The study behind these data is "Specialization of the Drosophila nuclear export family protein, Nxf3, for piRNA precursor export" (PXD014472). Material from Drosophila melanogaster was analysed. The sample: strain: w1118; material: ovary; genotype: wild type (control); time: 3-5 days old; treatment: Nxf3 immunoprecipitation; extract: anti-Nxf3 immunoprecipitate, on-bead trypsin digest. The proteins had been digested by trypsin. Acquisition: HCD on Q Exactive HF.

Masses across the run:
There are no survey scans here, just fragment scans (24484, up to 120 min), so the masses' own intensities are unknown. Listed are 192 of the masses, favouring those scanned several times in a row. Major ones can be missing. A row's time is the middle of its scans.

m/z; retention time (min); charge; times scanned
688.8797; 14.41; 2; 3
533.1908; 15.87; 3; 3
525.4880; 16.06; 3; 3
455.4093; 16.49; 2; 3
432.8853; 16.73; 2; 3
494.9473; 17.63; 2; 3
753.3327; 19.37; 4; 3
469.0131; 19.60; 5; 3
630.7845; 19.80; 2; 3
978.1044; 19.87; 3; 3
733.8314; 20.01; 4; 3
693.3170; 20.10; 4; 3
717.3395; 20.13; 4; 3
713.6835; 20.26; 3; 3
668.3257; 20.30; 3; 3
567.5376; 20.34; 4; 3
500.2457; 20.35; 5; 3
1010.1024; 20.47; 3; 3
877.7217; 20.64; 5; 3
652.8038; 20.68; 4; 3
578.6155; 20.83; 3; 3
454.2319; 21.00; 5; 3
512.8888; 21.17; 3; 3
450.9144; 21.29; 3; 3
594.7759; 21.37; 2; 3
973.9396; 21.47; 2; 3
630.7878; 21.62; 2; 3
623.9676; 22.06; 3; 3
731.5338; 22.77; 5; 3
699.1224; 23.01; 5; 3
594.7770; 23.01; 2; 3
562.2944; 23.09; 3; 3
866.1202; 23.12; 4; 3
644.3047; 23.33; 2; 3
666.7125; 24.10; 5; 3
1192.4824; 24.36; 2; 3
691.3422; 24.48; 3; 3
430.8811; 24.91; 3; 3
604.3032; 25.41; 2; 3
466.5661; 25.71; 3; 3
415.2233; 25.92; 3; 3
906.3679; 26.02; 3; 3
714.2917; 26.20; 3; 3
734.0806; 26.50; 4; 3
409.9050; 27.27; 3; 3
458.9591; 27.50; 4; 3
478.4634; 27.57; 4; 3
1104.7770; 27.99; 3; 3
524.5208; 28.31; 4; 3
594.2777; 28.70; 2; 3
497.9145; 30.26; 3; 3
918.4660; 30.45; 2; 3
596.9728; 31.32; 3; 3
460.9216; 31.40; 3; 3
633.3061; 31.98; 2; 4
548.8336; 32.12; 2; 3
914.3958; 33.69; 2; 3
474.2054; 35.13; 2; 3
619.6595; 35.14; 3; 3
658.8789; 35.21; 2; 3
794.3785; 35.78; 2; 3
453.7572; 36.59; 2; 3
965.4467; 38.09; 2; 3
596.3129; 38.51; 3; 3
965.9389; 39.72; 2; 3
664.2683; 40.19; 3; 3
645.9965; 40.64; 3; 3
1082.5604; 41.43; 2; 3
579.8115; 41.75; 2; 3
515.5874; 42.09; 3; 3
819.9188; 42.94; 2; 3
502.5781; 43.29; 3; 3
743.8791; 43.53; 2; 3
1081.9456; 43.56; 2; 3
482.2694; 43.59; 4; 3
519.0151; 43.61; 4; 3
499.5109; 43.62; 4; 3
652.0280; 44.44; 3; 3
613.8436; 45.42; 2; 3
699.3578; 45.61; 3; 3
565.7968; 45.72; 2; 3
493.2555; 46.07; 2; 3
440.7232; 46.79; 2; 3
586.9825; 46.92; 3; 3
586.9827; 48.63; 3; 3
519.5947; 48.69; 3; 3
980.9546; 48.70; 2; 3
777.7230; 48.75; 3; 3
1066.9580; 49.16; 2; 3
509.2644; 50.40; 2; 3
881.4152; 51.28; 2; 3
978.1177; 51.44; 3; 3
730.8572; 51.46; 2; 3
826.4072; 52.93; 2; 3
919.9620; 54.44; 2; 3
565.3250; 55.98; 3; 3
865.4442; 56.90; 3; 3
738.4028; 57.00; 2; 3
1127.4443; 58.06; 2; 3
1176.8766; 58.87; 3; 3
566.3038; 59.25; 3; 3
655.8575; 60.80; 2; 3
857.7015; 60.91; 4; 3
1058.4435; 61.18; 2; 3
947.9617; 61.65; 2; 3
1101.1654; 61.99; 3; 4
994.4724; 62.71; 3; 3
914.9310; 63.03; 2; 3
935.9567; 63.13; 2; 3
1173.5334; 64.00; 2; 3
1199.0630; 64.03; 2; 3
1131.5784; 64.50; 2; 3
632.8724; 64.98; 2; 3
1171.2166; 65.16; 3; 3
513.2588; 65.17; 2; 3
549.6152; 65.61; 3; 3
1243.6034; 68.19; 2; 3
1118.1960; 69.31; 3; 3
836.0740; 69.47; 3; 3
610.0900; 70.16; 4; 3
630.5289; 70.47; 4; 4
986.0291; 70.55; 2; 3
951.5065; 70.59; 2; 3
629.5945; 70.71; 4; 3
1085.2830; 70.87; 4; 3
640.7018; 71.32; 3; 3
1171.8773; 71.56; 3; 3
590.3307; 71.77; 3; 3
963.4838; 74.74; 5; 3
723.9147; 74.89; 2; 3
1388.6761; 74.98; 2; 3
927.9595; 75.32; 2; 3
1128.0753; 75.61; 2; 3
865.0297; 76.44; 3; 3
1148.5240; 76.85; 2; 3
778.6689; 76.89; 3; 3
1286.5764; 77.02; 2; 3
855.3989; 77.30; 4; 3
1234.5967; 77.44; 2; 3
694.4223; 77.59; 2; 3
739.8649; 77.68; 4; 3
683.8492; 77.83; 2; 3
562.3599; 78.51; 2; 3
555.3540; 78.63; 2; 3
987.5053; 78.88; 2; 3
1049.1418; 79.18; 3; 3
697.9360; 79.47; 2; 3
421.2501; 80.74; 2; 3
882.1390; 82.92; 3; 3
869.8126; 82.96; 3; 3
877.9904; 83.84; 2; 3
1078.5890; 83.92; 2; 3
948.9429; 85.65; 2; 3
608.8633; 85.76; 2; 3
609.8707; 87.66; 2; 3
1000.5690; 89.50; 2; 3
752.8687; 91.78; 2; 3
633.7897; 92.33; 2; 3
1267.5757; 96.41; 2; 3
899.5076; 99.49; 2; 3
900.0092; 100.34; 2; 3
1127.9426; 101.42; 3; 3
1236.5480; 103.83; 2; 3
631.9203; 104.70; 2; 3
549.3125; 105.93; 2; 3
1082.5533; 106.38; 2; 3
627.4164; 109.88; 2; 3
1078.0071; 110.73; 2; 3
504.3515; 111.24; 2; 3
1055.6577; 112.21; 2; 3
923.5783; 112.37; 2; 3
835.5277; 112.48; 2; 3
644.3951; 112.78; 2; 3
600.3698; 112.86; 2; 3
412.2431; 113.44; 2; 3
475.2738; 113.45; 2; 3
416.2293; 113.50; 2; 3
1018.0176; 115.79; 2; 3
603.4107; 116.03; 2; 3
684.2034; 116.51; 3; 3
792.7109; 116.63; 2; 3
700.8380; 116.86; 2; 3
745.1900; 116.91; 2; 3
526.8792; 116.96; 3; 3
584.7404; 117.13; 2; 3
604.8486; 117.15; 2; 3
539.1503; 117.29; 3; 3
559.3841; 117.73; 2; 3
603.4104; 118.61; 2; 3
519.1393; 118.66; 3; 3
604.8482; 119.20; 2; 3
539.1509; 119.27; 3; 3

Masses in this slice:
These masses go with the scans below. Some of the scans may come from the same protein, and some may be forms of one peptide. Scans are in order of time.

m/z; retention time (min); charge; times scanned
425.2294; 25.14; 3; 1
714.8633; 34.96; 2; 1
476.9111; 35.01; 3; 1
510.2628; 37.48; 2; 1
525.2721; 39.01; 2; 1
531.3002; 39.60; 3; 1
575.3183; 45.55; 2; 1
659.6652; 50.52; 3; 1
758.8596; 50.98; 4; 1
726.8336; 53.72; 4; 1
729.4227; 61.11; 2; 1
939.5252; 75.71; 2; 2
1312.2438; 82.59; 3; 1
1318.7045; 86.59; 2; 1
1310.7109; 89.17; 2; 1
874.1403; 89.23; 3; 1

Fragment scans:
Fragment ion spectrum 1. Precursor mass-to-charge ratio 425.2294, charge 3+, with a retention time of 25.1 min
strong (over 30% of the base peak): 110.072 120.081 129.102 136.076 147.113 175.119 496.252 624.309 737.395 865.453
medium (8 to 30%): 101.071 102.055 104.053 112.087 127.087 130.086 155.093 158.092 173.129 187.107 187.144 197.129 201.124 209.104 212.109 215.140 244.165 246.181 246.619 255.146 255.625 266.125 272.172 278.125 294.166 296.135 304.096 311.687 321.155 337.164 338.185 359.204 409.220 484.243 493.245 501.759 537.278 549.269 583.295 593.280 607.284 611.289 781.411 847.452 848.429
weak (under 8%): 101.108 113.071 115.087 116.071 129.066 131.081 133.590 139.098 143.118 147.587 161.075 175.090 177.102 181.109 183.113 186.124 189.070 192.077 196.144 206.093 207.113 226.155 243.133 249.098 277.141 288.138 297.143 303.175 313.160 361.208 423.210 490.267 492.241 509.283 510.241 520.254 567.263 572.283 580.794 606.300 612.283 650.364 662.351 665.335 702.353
Possible sequences:
1) LSAHQIQSAYR | 99%
From: Poly [ADP-ribose] polymerase (Parp, P35875)
Explained peaks: 101.071 = immonium Q, 110.072 = immonium H, 112.087 = immonium R-NH3, 136.076 = immonium Y, 158.092 = y1-NH3, 173.129 = a2, 175.119 = y1, 181.109 = internal-AH-CO, 183.113 = b2-H2O, 201.124 = b2, 209.104 = internal-AH, 244.165 = a3, 266.125 = internal-HQ, 278.125 = internal-SAH-H2O, 296.135 = internal-SAH, 321.155 = y2-NH3, 337.164 = internal-AHQ, 338.185 = y2, 409.220 = b4, 493.245 = y8-NH3++, 496.252 = y4, 501.759 = y8++, 509.283 = a5, 520.254 = b5-NH3, 537.278 = b5, 572.283 = y10-NH3++, 580.794 = y10++, 606.300 = y5-H2O, 607.284 = y5-NH3, 624.309 = y5, 650.364 = b6, 737.395 = y6, 848.429 = b8-NH3, 865.453 = b8
Probable second peptide in the scan: RHESTLGMDVK (3+), giving 147.113 = y1, 246.181 = y2, 294.166 = b2, 361.208 = y3, 423.210 = b3, 510.241 = b4, 549.269 = y5, 611.289 = b5, 662.351 = y6

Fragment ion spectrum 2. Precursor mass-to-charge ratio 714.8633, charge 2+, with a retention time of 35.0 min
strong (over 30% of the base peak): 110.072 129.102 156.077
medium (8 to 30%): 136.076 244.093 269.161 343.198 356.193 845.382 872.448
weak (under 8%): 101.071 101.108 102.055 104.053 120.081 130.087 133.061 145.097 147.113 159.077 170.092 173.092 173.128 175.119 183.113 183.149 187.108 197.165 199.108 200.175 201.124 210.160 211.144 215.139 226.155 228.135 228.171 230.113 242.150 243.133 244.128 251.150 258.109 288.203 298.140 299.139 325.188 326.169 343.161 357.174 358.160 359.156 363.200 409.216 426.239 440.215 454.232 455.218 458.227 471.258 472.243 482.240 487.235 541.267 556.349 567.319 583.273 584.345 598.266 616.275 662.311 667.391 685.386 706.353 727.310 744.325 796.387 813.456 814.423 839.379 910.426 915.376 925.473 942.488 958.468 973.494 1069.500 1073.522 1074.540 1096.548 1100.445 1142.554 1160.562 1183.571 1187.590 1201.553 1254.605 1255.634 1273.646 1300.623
Possible sequences:
1) KVDQLTQEMSIH | 99%
From: Eukaryotic initiation factor 4A (eIF4A, Q02748)
Explained peaks: 101.071 = immonium Q, 101.108 = a1, 102.055 = immonium E, 104.053 = immonium M, 110.072 = immonium H, 156.077 = y1, 173.128 = internal-SI-CO, 183.113 = internal-SI-H2O, 200.175 = a2, 201.124 = internal-SI, 210.160 = b2-H2O, 211.144 = b2-NH3, 215.139 = internal-LT, 228.171 = b2, 230.113 = internal-TQ, 242.150 = internal-QL, 244.093 = internal-DQ, 251.150 = y2-H2O, 258.109 = internal-QE, 269.161 = y2, 325.188 = b3-H2O, 326.169 = b3-NH3, 343.161 = internal-VDQ, 343.198 = b3, 356.193 = y3, 359.156 = internal-TQE, 454.232 = b4-NH3, 458.227 = internal-DQLT, 471.258 = b4, 472.243 = internal-LTQE, 487.235 = y4, 556.349 = a5, 567.319 = b5-NH3, 584.345 = b5, 598.266 = y5-H2O, 616.275 = y5, 685.386 = b6, 706.353 = parent-NH3++, 727.310 = y6-NH3, 845.382 = y7, 942.488 = b8, 958.468 = y8, 1069.500 = y9-NH3, 1073.522 = b9, 1142.554 = b10-H2O, 1160.562 = b10, 1201.553 = y10, 1255.634 = b11-H2O, 1273.646 = b11, 1300.623 = y11

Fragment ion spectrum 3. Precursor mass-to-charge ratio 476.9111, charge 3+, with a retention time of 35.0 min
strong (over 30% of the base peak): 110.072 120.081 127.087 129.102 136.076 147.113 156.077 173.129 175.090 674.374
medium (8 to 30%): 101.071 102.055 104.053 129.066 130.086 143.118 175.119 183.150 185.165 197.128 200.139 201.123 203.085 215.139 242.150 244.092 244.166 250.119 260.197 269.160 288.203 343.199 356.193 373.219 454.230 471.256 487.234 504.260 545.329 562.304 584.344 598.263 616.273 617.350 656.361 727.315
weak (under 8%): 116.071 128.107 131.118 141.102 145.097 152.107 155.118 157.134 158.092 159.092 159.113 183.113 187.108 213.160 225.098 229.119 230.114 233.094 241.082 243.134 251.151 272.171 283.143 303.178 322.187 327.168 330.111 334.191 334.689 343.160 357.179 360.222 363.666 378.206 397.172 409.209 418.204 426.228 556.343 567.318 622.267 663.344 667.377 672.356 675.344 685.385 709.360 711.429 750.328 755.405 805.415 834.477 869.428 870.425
Same neutral mass as scan 2, in a different charge state and at about the same time. Recurring here: that scan's b4, b5, b6, y1, y2, y3, y4 and y5.
Possible sequences:
1) KVDQLTQEMSIH | 99%
From: Eukaryotic initiation factor 4A (eIF4A, Q02748)
Explained peaks: 101.071 = immonium Q, 102.055 = immonium E, 104.053 = immonium M, 110.072 = immonium H, 156.077 = y1, 251.151 = y2-H2O, 269.160 = y2, 334.191 = b6-H2O++, 334.689 = b6-NH3++, 343.160 = internal-VDQ, 343.199 = b3, 356.193 = y3, 357.179 = internal-DQL, 363.666 = y6-H2O++, 454.230 = b4-NH3, 471.256 = b4, 487.234 = y4, 556.343 = a5, 567.318 = b5-NH3, 584.344 = b5, 598.263 = y5-H2O, 616.273 = y5, 667.377 = b6-H2O, 685.385 = b6, 727.315 = y6-NH3

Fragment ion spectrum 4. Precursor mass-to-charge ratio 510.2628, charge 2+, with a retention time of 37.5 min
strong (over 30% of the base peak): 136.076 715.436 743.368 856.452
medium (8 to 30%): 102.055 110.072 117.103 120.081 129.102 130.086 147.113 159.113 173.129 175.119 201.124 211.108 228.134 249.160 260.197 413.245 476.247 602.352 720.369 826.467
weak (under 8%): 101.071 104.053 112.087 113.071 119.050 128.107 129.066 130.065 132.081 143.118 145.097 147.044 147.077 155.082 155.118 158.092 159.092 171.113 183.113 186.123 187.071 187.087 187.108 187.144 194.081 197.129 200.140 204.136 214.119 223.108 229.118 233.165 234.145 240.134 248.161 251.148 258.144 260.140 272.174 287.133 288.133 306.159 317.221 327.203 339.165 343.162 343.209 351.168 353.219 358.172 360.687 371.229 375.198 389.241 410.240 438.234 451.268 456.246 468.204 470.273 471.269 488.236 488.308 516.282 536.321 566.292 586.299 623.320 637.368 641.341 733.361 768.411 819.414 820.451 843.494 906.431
Possible sequences:
1) LGEPGDYLR | 99%
From: Histone PARylation factor 1-like (CG1218, Q9VNI3)
Explained peaks: 102.055 = immonium E, 112.087 = immonium R-NH3, 136.076 = immonium Y, 143.118 = a2, 158.092 = y1-NH3, 171.113 = b2, 175.119 = y1, 360.687 = y6++, 451.268 = y3, 566.292 = y4, 623.320 = y5, 720.369 = y6, 906.431 = y8

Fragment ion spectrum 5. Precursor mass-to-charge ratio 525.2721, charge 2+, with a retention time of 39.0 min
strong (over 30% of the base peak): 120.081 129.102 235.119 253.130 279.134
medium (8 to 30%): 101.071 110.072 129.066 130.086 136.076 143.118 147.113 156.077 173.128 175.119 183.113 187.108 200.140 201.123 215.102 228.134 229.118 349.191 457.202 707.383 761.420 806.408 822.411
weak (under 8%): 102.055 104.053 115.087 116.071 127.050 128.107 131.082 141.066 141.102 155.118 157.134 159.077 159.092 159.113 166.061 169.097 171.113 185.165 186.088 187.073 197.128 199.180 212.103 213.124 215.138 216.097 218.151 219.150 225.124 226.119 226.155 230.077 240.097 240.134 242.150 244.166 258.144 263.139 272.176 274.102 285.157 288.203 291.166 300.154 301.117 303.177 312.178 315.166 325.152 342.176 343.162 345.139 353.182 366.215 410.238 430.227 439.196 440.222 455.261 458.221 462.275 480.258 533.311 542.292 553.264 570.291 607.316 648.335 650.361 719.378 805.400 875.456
Possible sequences:
1) GAVDGGLNIPH | 99%
From: Large ribosomal subunit protein uL18 (RpL5, Q9W5R8)
Explained peaks: 101.071 = a2, 110.072 = immonium H, 129.066 = b2, 156.077 = y1, 200.140 = a3, 228.134 = b3, 230.077 = internal-DGG, 235.119 = y2-H2O, 253.130 = y2, 285.157 = internal-GLN, 315.166 = a4, 325.152 = b4-H2O, 342.176 = internal-GGLN, 343.162 = b4, 366.215 = y3, 439.196 = b6-H2O, 457.202 = b6, 480.258 = y4, 542.292 = a7, 570.291 = b7, 650.361 = y6, 707.383 = y7, 822.411 = y8

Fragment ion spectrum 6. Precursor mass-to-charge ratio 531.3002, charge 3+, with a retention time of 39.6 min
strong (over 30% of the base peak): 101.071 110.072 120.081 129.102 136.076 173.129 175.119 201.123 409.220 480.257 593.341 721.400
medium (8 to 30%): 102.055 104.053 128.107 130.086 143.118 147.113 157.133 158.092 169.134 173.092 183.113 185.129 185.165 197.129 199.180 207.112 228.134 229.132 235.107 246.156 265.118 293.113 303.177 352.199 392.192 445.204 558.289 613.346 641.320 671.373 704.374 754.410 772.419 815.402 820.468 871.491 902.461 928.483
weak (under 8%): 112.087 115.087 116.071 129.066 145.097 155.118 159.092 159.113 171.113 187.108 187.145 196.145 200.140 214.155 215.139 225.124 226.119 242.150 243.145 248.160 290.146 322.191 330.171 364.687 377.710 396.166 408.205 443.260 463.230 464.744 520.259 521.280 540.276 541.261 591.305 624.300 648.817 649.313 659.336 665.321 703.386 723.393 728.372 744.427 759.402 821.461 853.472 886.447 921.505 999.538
Possible sequences:
1) LSNKDITVQIAYAR | 99%
From: Large ribosomal subunit protein uL18 (RpL5, Q9W5R8)
Explained peaks: 101.071 = immonium Q, 112.087 = immonium R-NH3, 136.076 = immonium Y, 157.133 = internal-IA-CO, 158.092 = y1-NH3, 173.129 = a2, 175.119 = y1, 183.113 = b2-H2O, 185.129 = internal-IA, 187.145 = internal-IT-CO, 197.129 = internal-IT-H2O, 200.140 = internal-VQ-CO, 201.123 = b2, 207.112 = internal-AY-CO, 214.155 = internal-QI-CO, 215.139 = internal-IT, 228.134 = internal-VQ, 229.132 = y2-NH3, 235.107 = internal-AY, 242.150 = internal-QI, 243.145 = internal-NK, 246.156 = y2, 377.710 = b7-H2O++, 392.192 = y3-NH3, 409.220 = y3, 443.260 = b4, 445.204 = internal-SNKD, 463.230 = y4-NH3, 480.257 = y4, 540.276 = b5-H2O, 541.261 = b5-NH3, 558.289 = b5, 593.341 = y5, 671.373 = b6, 704.374 = y6-NH3, 721.400 = y6, 744.427 = a7, 754.410 = b7-H2O, 772.419 = b7, 820.468 = y7, 853.472 = b8-H2O, 871.491 = b8, 999.538 = b9

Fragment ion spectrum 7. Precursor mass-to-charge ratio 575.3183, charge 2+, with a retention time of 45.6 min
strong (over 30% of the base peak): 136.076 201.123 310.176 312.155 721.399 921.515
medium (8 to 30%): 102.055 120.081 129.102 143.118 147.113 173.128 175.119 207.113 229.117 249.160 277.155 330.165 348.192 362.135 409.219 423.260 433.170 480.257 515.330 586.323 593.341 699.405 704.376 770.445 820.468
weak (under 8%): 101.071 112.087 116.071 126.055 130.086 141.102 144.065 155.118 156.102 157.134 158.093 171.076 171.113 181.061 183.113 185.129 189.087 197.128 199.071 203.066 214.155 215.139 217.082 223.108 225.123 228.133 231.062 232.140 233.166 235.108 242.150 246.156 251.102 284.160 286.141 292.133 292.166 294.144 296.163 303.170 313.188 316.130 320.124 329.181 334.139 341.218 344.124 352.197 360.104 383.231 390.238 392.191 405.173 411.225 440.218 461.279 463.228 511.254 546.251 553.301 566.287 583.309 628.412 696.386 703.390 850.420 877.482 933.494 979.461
Relative to scan 6, the neutral mass is about 442.26 Da lighter. Shared peaks include scan 6's y1, y2, y3, y4, y5, y6 and y7. Shifted by that mass: that scan's b6 to 229.117 (b2 here), b7 to 330.165 (b3 here).
Possible sequences:
1) DITVQIAYAR | 99%
From: Large ribosomal subunit protein uL18 (RpL5, Q9W5R8)
Explained peaks: 101.071 = immonium Q, 112.087 = immonium R-NH3, 136.076 = immonium Y, 157.134 = internal-IA-CO, 158.093 = y1-NH3, 175.119 = y1, 185.129 = internal-IA, 197.128 = internal-IT-H2O, 201.123 = a2, 207.113 = internal-AY-CO, 214.155 = internal-QI-CO, 215.139 = internal-IT, 228.133 = internal-VQ, 229.117 = b2, 235.108 = internal-AY, 242.150 = internal-QI, 246.156 = y2, 312.155 = b3-H2O, 313.188 = internal-QIA, 329.181 = internal-TVQ, 330.165 = b3, 341.218 = internal-VQI, 348.192 = internal-IAY, 392.191 = y3-NH3, 409.219 = y3, 411.225 = b4-H2O, 463.228 = y4-NH3, 480.257 = y4, 593.341 = y5, 704.376 = y6-NH3, 721.399 = y6, 820.468 = y7, 921.515 = y8
Probable second peptide in the scan: ESYAIYIYK (2+), giving 147.113 = y1, 217.082 = b2, 310.176 = y2, 423.260 = y3, 586.323 = y4, 699.405 = y5, 770.445 = y6

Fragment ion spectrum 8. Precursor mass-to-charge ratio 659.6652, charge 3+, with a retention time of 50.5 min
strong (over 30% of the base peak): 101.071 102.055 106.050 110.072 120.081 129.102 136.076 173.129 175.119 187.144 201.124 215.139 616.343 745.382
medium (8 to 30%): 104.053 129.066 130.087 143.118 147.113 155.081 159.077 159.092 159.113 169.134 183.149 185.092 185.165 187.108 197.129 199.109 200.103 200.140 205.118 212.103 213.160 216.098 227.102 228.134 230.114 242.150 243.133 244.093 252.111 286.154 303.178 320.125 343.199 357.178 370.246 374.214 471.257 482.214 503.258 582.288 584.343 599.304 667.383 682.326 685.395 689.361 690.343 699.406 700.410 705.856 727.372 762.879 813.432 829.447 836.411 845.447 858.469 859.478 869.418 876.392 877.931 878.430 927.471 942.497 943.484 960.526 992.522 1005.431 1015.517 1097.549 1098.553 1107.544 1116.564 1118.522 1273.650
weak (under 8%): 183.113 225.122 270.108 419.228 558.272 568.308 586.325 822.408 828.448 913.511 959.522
Relative to scan 2, this peptide measures about 548.26 Da heavier. Shared peaks include scan 2's b3, b4, b5, b6, b8 and b11.
Possible sequences:
1) KVDQLTQEMSIHNFTVS | 99%
From: Eukaryotic initiation factor 4A (eIF4A, Q02748)
Explained peaks: 101.071 = immonium Q, 102.055 = immonium E, 104.053 = immonium M, 106.050 = y1, 110.072 = immonium H, 120.081 = immonium F, 187.108 = y2-H2O, 205.118 = y2, 343.199 = b3, 357.178 = internal-DQL, 471.257 = b4, 584.343 = b5, 667.383 = b6-H2O, 685.395 = b6, 705.856 = b12++, 762.879 = b13++, 836.411 = b14++, 877.931 = b15-H2O++, 878.430 = b15-NH3++, 927.471 = b16-H2O++, 942.497 = b8, 1273.650 = b11

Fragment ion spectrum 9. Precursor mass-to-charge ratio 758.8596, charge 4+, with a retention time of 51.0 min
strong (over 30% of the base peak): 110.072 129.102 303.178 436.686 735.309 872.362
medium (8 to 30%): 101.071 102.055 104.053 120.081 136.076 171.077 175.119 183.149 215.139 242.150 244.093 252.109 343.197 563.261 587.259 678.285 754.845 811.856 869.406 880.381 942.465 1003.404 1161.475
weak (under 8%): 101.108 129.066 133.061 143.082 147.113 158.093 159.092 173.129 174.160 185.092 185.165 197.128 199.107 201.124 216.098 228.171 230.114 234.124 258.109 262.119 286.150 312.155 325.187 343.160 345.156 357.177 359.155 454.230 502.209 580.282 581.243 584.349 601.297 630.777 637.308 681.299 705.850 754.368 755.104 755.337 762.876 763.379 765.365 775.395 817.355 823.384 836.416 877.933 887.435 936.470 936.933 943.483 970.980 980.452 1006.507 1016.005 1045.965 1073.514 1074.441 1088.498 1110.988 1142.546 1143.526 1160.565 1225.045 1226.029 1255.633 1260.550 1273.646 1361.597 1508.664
Compared with scan 8, this peptide measures about 1055.44 Da heavier. Shared peaks include that scan's b3, b5, b11, b12++, b13++ and b14++. Moved by the same mass: scan 8's y1 to 1161.475 (y10 here), y2 to 1260.550 (y11 here).
Possible sequences:
1) KVDQLTQEMSIHNFTVSAMHGDMEQR | 99%
From: Eukaryotic initiation factor 4A (eIF4A, Q02748)
Explained peaks: 101.071 = immonium Q, 101.108 = a1, 102.055 = immonium E, 104.053 = immonium M, 110.072 = immonium H, 120.081 = immonium F, 158.093 = y1-NH3, 173.129 = internal-SI-CO, 175.119 = y1, 197.128 = internal-LT-H2O, 201.124 = internal-SI, 215.139 = internal-LT, 216.098 = internal-DQ-CO, 228.171 = b2, 230.114 = internal-TQ, 234.124 = internal-NF-CO, 242.150 = internal-QL, 244.093 = internal-DQ, 252.109 = internal-HN, 258.109 = internal-QE, 262.119 = internal-NF, 286.150 = y2-NH3, 303.178 = y2, 325.187 = b3-H2O, 343.160 = internal-VDQ, 343.197 = b3, 357.177 = internal-DQL, 359.155 = y6-H2O++, 436.686 = y7++, 454.230 = b4-NH3, 502.209 = y8++, 563.261 = y4, 581.243 = y10++, 584.349 = b5, 587.259 = y15+++, 630.777 = y11++, 678.285 = y5, 681.299 = y12++, 705.850 = b12++, 735.309 = y6, 754.845 = y13++, 762.876 = b13++, 763.379 = b13++ isotope, 811.856 = y14++, 836.416 = b14++, 872.362 = y7, 877.933 = b15-H2O++, 880.381 = y15++, 936.470 = b16++, 936.933 = y16++, 970.980 = b17-H2O++, 980.452 = y17++, 1003.404 = y8, 1006.507 = b18-H2O++, 1045.965 = y18++, 1073.514 = b9, 1074.441 = y9, 1142.546 = b10-H2O, 1143.526 = b10-NH3, 1160.565 = b10, 1161.475 = y10, 1225.045 = y21++, 1255.633 = b11-H2O, 1260.550 = y11, 1273.646 = b11, 1361.597 = y12, 1508.664 = y13

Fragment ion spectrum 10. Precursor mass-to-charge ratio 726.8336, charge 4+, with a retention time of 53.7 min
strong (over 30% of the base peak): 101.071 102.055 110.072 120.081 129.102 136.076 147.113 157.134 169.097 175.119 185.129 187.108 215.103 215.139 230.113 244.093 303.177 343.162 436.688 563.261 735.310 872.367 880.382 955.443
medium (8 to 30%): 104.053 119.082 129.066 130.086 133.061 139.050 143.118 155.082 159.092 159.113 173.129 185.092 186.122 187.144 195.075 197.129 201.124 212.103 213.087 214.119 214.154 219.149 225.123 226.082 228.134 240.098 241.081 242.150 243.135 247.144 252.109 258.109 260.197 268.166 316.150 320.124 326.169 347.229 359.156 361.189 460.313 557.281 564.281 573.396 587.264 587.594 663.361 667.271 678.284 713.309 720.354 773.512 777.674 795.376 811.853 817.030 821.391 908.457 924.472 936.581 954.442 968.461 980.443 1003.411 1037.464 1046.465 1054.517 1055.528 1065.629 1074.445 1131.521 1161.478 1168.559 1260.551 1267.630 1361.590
Against scan 9, the neutral mass is about 128.10 Da lighter. The peaks in common include that scan's y9, y10, y11, y12, y14++, y15++, y15+++ and y17++.
Possible sequences:
1) VDQLTQEMSIHNFTVSAMHGDMEQR | 99%
From: Eukaryotic initiation factor 4A (eIF4A, Q02748)
Explained peaks: 101.071 = immonium Q, 102.055 = immonium E, 104.053 = immonium M, 110.072 = immonium H, 120.081 = immonium F, 175.119 = y1, 187.108 = a2, 215.103 = b2, 303.177 = y2, 343.162 = b3, 359.156 = y6-H2O++, 436.688 = y7++, 563.261 = y4, 587.264 = y15+++, 587.594 = y15+++ isotope, 678.284 = y5, 735.310 = y6, 811.853 = y14++, 817.030 = y21+++, 872.367 = y7, 880.382 = y15++, 980.443 = y17++, 1003.411 = y8, 1074.445 = y9, 1161.478 = y10, 1260.551 = y11, 1361.590 = y12

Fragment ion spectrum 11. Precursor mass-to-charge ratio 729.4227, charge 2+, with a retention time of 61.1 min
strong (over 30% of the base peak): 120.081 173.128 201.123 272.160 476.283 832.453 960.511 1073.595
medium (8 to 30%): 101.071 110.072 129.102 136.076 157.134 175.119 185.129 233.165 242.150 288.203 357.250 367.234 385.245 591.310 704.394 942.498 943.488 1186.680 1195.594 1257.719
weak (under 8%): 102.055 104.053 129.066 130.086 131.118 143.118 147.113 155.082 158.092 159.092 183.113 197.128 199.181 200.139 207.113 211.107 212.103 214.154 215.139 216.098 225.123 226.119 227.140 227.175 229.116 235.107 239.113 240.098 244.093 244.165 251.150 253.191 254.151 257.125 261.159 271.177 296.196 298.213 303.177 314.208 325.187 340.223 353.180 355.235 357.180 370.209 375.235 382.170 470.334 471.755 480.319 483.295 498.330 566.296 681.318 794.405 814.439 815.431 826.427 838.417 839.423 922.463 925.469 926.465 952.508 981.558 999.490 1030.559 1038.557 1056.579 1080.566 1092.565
Possible sequences:
1) SIAILQQIDTSIR | 99%
From: Eukaryotic initiation factor 4A (eIF4A, Q02748)
Explained peaks: 101.071 = immonium Q, 157.134 = internal-IA-CO, 158.092 = y1-NH3, 173.128 = a2, 175.119 = y1, 183.113 = b2-H2O, 185.129 = internal-IA, 199.181 = internal-IL-CO, 201.123 = b2, 214.154 = internal-LQ-CO, 227.175 = internal-IL, 229.116 = internal-ID, 242.150 = internal-LQ, 244.165 = a3, 254.151 = b3-H2O, 257.125 = internal-QQ, 271.177 = y2-NH3, 272.160 = b3, 288.203 = y2, 298.213 = internal-IAI, 355.235 = internal-ILQ, 357.250 = a4, 367.234 = b4-H2O, 370.209 = internal-LQQ, 375.235 = y3, 385.245 = b4, 470.334 = a5, 471.755 = y8-H2O++, 476.283 = y4, 480.319 = b5-H2O, 483.295 = internal-ILQQ, 498.330 = b5, 591.310 = y5, 704.394 = y6, 814.439 = y7-H2O, 815.431 = y7-NH3, 832.453 = y7, 942.498 = y8-H2O, 943.488 = y8-NH3, 960.511 = y8, 1073.595 = y9, 1186.680 = y10, 1257.719 = y11

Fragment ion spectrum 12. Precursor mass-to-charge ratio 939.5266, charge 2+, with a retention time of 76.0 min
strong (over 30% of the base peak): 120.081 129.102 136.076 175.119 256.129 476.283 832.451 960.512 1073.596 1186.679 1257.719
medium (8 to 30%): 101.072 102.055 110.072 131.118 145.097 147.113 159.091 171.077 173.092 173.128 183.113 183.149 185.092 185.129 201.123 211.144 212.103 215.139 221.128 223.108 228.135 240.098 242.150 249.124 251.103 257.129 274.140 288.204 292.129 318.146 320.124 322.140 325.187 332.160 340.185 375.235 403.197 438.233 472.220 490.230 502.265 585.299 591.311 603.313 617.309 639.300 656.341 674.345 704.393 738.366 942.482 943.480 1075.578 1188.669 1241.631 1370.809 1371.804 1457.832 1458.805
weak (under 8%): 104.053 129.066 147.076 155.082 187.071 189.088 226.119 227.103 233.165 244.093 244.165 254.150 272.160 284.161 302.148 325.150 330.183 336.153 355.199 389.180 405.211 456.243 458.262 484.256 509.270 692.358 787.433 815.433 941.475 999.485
Against scan 11, this peptide measures about 420.21 Da heavier. The peaks in common include that scan's y4, y5, y6, y7, y8, y9, y10 and y11. Moved by the same mass: scan 11's b3 to 692.358 (b7 here).
Possible sequences:
1) TATFSIAILQQIDTSIR | 99%
From: Eukaryotic initiation factor 4A (eIF4A, Q02748)
Explained peaks: 101.072 = immonium Q, 120.081 = immonium F, 145.097 = a2, 155.082 = b2-H2O, 171.077 = internal-TS-H2O, 173.092 = b2, 173.128 = internal-SI-CO, 175.119 = y1, 183.113 = internal-SI-H2O, 185.129 = internal-IA, 189.088 = internal-TS, 201.123 = internal-SI, 221.128 = internal-TF-CO, 242.150 = internal-LQ, 249.124 = internal-TF, 254.150 = internal-SIA-H2O, 256.129 = b3-H2O, 272.160 = internal-SIA, 274.140 = b3, 288.204 = y2, 318.146 = internal-TFS-H2O, 336.153 = internal-TFS, 375.235 = y3, 403.197 = b4-H2O, 476.283 = y4, 490.230 = b5-H2O, 591.311 = y5, 603.313 = b6-H2O, 674.345 = b7-H2O, 692.358 = b7, 704.393 = y6, 787.433 = b8-H2O, 815.433 = y7-NH3, 832.451 = y7, 943.480 = y8-NH3, 960.512 = y8, 1073.596 = y9, 1186.679 = y10, 1257.719 = y11, 1370.809 = y12, 1371.804 = y12 isotope, 1457.832 = y13

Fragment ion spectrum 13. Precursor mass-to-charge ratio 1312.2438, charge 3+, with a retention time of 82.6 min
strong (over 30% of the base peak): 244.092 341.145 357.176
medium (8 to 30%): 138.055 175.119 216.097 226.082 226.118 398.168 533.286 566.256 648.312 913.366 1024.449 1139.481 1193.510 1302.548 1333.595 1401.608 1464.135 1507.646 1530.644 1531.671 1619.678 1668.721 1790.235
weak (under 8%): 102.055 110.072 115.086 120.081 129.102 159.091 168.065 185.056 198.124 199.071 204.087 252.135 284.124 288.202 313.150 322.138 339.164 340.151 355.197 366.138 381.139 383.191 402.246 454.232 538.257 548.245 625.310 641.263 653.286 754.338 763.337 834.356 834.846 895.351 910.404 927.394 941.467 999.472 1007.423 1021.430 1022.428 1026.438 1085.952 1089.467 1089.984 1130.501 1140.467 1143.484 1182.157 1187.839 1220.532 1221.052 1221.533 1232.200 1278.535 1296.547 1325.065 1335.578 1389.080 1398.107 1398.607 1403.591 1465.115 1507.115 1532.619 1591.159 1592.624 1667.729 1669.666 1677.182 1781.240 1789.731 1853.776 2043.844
Possible sequences:
1) NEIPQDGPASMEPEGVIESTWHEVYDNFDDMNLR | 99%
From: Eukaryotic initiation factor 4A (eIF4A, Q02748)
Explained peaks: 102.055 = immonium E, 110.072 = immonium H, 120.081 = immonium F, 159.091 = immonium W, 175.119 = y1, 198.124 = internal-PQ-CO, 216.097 = a2, 226.082 = b2-H2O, 226.118 = internal-PQ, 244.092 = b2, 284.124 = internal-PEG, 288.202 = y2, 313.150 = internal-GPAS, 339.164 = b3-H2O, 340.151 = b3-NH3, 341.145 = internal-PQD, 357.176 = b3, 383.191 = internal-PEGV, 398.168 = internal-PQDG, 402.246 = y3, 454.232 = b4, 533.286 = y4, 566.256 = internal-PQDGPA, 648.312 = y5, 754.338 = b7, 763.337 = y6, 834.356 = y13++, 910.404 = y7, 927.394 = y14++, 1007.423 = y8-NH3, 1021.430 = y16++, 1024.449 = y8, 1085.952 = y17++, 1139.481 = y9, 1193.510 = y31+++, 1220.532 = y20++, 1302.548 = y10, 1325.065 = y22-NH3++, 1333.595 = y22++, 1398.107 = y23++, 1398.607 = b25++, 1401.608 = y11, 1530.644 = y12, 1619.678 = y28++, 1667.729 = y13, 1668.721 = y29-NH3++, 1781.240 = y31-NH3++, 1853.776 = y14

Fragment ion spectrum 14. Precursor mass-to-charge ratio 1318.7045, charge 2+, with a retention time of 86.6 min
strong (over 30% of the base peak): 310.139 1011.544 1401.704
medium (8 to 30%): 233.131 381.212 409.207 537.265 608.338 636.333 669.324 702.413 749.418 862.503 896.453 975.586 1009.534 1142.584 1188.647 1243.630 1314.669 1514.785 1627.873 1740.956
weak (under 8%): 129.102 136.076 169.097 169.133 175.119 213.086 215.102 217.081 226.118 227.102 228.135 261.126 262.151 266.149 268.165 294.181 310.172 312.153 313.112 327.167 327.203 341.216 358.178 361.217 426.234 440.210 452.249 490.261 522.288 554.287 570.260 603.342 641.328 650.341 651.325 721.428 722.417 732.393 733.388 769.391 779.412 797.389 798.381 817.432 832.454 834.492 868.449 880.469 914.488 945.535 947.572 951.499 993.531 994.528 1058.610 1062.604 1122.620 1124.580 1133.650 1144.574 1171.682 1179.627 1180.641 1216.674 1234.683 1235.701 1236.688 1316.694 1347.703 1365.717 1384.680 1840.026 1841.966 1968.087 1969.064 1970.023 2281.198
Possible sequences:
1) M(ox)LPPDVQVILLSATMPPDVLEVSR | 99%
From: Eukaryotic initiation factor 4A (eIF4A, Q02748)
Explained peaks: 175.119 = y1, 213.086 = internal-PD, 215.102 = internal-DV, 228.135 = internal-VQ, 233.131 = a2, 261.126 = b2, 262.151 = y2, 294.181 = b3-CH4SO, 310.139 = internal-PPD, 312.153 = internal-PDV, 327.203 = internal-VQV, 341.216 = internal-QVI, 358.178 = b3, 361.217 = y3, 409.207 = internal-PPDV, 440.210 = internal-PDVQ, 490.261 = y4, 522.288 = internal-PPDVL, 537.265 = internal-PPDVQ, 570.260 = b5, 603.342 = y5, 636.333 = internal-PPDVQV, 641.328 = a6, 651.325 = b6-H2O, 669.324 = b6, 702.413 = y6, 733.388 = b7-CH4SO, 769.391 = a7, 797.389 = b7, 817.432 = y7, 832.454 = b8-CH4SO, 896.453 = b8, 914.488 = y8, 945.535 = b9-CH4SO, 993.531 = y9-H2O, 994.528 = y9-NH3, 1009.534 = b9, 1011.544 = y9, 1122.620 = b10, 1124.580 = y10-H2O, 1142.584 = y10, 1179.627 = y22-H2O++, 1188.647 = y22++, 1235.701 = b11, 1236.688 = y23-NH3++, 1243.630 = y11, 1314.669 = y12, 1384.680 = y13-NH3, 1401.704 = y13, 1514.785 = y14, 1627.873 = y15, 1740.956 = y16, 1840.026 = y17, 1968.087 = y18

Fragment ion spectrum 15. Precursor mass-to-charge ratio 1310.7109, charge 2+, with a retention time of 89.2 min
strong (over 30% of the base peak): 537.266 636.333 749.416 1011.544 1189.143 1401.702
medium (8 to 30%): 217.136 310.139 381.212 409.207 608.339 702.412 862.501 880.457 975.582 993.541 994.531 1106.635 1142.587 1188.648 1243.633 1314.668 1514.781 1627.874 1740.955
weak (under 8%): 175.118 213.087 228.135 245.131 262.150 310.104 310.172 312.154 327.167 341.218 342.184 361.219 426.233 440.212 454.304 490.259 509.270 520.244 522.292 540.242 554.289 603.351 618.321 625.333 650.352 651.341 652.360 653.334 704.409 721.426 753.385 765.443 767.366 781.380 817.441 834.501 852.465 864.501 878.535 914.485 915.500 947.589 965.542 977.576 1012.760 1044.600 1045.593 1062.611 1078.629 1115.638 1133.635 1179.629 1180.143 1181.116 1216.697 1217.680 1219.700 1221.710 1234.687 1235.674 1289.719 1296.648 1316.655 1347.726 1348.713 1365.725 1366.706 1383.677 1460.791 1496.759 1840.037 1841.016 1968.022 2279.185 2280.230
Compared with scan 14, the neutral mass is about 15.99 Da lighter. Recurring here: that scan's y11, y12, y13, y14, y15, y16, y17 and y22++. Shifted by that mass: scan 14's b2 to 245.131, b3 to 342.184, b6 to 653.334, b8 to 880.457, b9 to 993.541.
Possible sequences:
1) MLPPDVQVILLSATMPPDVLEVSR | 99%
From: Eukaryotic initiation factor 4A (eIF4A, Q02748)
Explained peaks: 175.118 = y1, 213.087 = internal-PD, 217.136 = a2, 228.135 = internal-VQ, 245.131 = b2, 262.150 = y2, 310.139 = internal-PPD, 312.154 = internal-PDV, 341.218 = internal-QVI, 342.184 = b3, 361.219 = y3, 409.207 = internal-PPDV, 440.212 = internal-PDVQ, 454.304 = internal-QVIL, 490.259 = y4, 522.292 = internal-PPDVL, 537.266 = internal-PPDVQ, 603.351 = y5, 625.333 = a6, 636.333 = internal-PPDVQV, 652.360 = internal-PDVQVI, 653.334 = b6, 702.412 = y6, 781.380 = b7, 817.441 = y7, 852.465 = a8, 880.457 = b8, 914.485 = y8, 965.542 = a9, 993.541 = b9, 994.531 = y9-NH3, 1011.544 = y9, 1078.629 = a10, 1106.635 = b10, 1142.587 = y10, 1179.629 = y22-H2O++, 1180.143 = y22-NH3++, 1188.648 = y22++, 1189.143 = y22++ isotope, 1219.700 = b11, 1243.633 = y11, 1289.719 = b12-NH3, 1296.648 = y12-H2O, 1314.668 = y12, 1383.677 = y13-H2O, 1401.702 = y13, 1496.759 = y14-H2O, 1514.781 = y14, 1627.874 = y15, 1740.955 = y16, 1840.037 = y17

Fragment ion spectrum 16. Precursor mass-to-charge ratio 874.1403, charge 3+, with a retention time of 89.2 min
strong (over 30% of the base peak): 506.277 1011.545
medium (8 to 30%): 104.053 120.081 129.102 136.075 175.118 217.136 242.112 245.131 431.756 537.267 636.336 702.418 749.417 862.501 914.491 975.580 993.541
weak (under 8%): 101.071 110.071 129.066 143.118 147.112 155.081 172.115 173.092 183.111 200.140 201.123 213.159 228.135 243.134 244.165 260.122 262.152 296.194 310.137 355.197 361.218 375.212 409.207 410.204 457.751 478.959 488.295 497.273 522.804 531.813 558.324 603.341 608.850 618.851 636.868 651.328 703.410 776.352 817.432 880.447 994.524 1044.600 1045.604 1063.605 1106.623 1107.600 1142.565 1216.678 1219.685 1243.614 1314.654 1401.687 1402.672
The same neutral mass as scan 15, in a different charge state and at about the same time. The peaks in common include that scan's y6, y7, y8, y9, y10, y11, y12 and y13.
Possible sequences:
1) MLPPDVQVILLSATMPPDVLEVSR | 99%
From: Eukaryotic initiation factor 4A (eIF4A, Q02748)
Explained peaks: 101.071 = immonium Q, 104.053 = immonium M, 155.081 = internal-AT-H2O, 173.092 = internal-AT, 175.118 = y1, 183.111 = internal-LS-H2O, 200.140 = internal-VQ-CO, 201.123 = internal-LS, 213.159 = internal-VI, 217.136 = a2, 228.135 = internal-VQ, 242.112 = internal-SAT-H2O, 243.134 = internal-LE, 245.131 = b2, 260.122 = internal-SAT, 262.152 = y2, 310.137 = internal-PPD, 361.218 = y3, 409.207 = internal-PPDV, 457.751 = y8++, 497.273 = y9-H2O++, 506.277 = y9++, 537.267 = internal-PPDVQ, 603.341 = y5, 636.336 = internal-PPDVQV, 651.328 = internal-PPDVLE, 702.418 = y6, 817.432 = y7, 880.447 = b8, 914.491 = y8, 993.541 = b9, 994.524 = y9-NH3, 1011.545 = y9, 1106.623 = b10, 1142.565 = y10, 1243.614 = y11, 1314.654 = y12, 1401.687 = y13

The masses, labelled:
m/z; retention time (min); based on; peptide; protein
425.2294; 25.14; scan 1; LSAHQIQSAYR; Parp
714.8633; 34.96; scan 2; KVDQLTQEMSIH; eIF4A
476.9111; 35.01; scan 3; KVDQLTQEMSIH; eIF4A
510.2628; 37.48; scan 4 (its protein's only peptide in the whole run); LGEPGDYLR; CG1218 (rests on one peptide)
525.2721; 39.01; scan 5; GAVDGGLNIPH; RpL5
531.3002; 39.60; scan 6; LSNKDITVQIAYAR; RpL5
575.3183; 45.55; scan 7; DITVQIAYAR; RpL5
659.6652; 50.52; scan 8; KVDQLTQEMSIHNFTVS; eIF4A
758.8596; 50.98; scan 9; KVDQLTQEMSIHNFTVSAMHGDMEQR; eIF4A
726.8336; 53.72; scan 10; VDQLTQEMSIHNFTVSAMHGDMEQR; eIF4A
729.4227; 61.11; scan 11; SIAILQQIDTSIR; eIF4A
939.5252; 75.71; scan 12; TATFSIAILQQIDTSIR; eIF4A
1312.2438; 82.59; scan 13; NEIPQDGPASMEPEGVIESTWHEVYDNFDDMNLR; eIF4A
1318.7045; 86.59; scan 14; M(ox)LPPDVQVILLSATMPPDVLEVSR; eIF4A
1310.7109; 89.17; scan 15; MLPPDVQVILLSATMPPDVLEVSR; eIF4A
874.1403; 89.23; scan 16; MLPPDVQVILLSATMPPDVLEVSR; eIF4A

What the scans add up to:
- Scans 2, 3, 8, 9, 10, 11, 12, 13, 14, 15 and 16: 8 peptides of Eukaryotic initiation factor 4A (eIF4A, Q02748). These scans cover residues 5-38, 81-97, 199-222 and 281-306 of its 403 residues.
- Scans 5, 6 and 7: 3 peptides of Large ribosomal subunit protein uL18 (RpL5, Q9W5R8). These scans cover residues 55-68 and 165-175 of its 299 residues.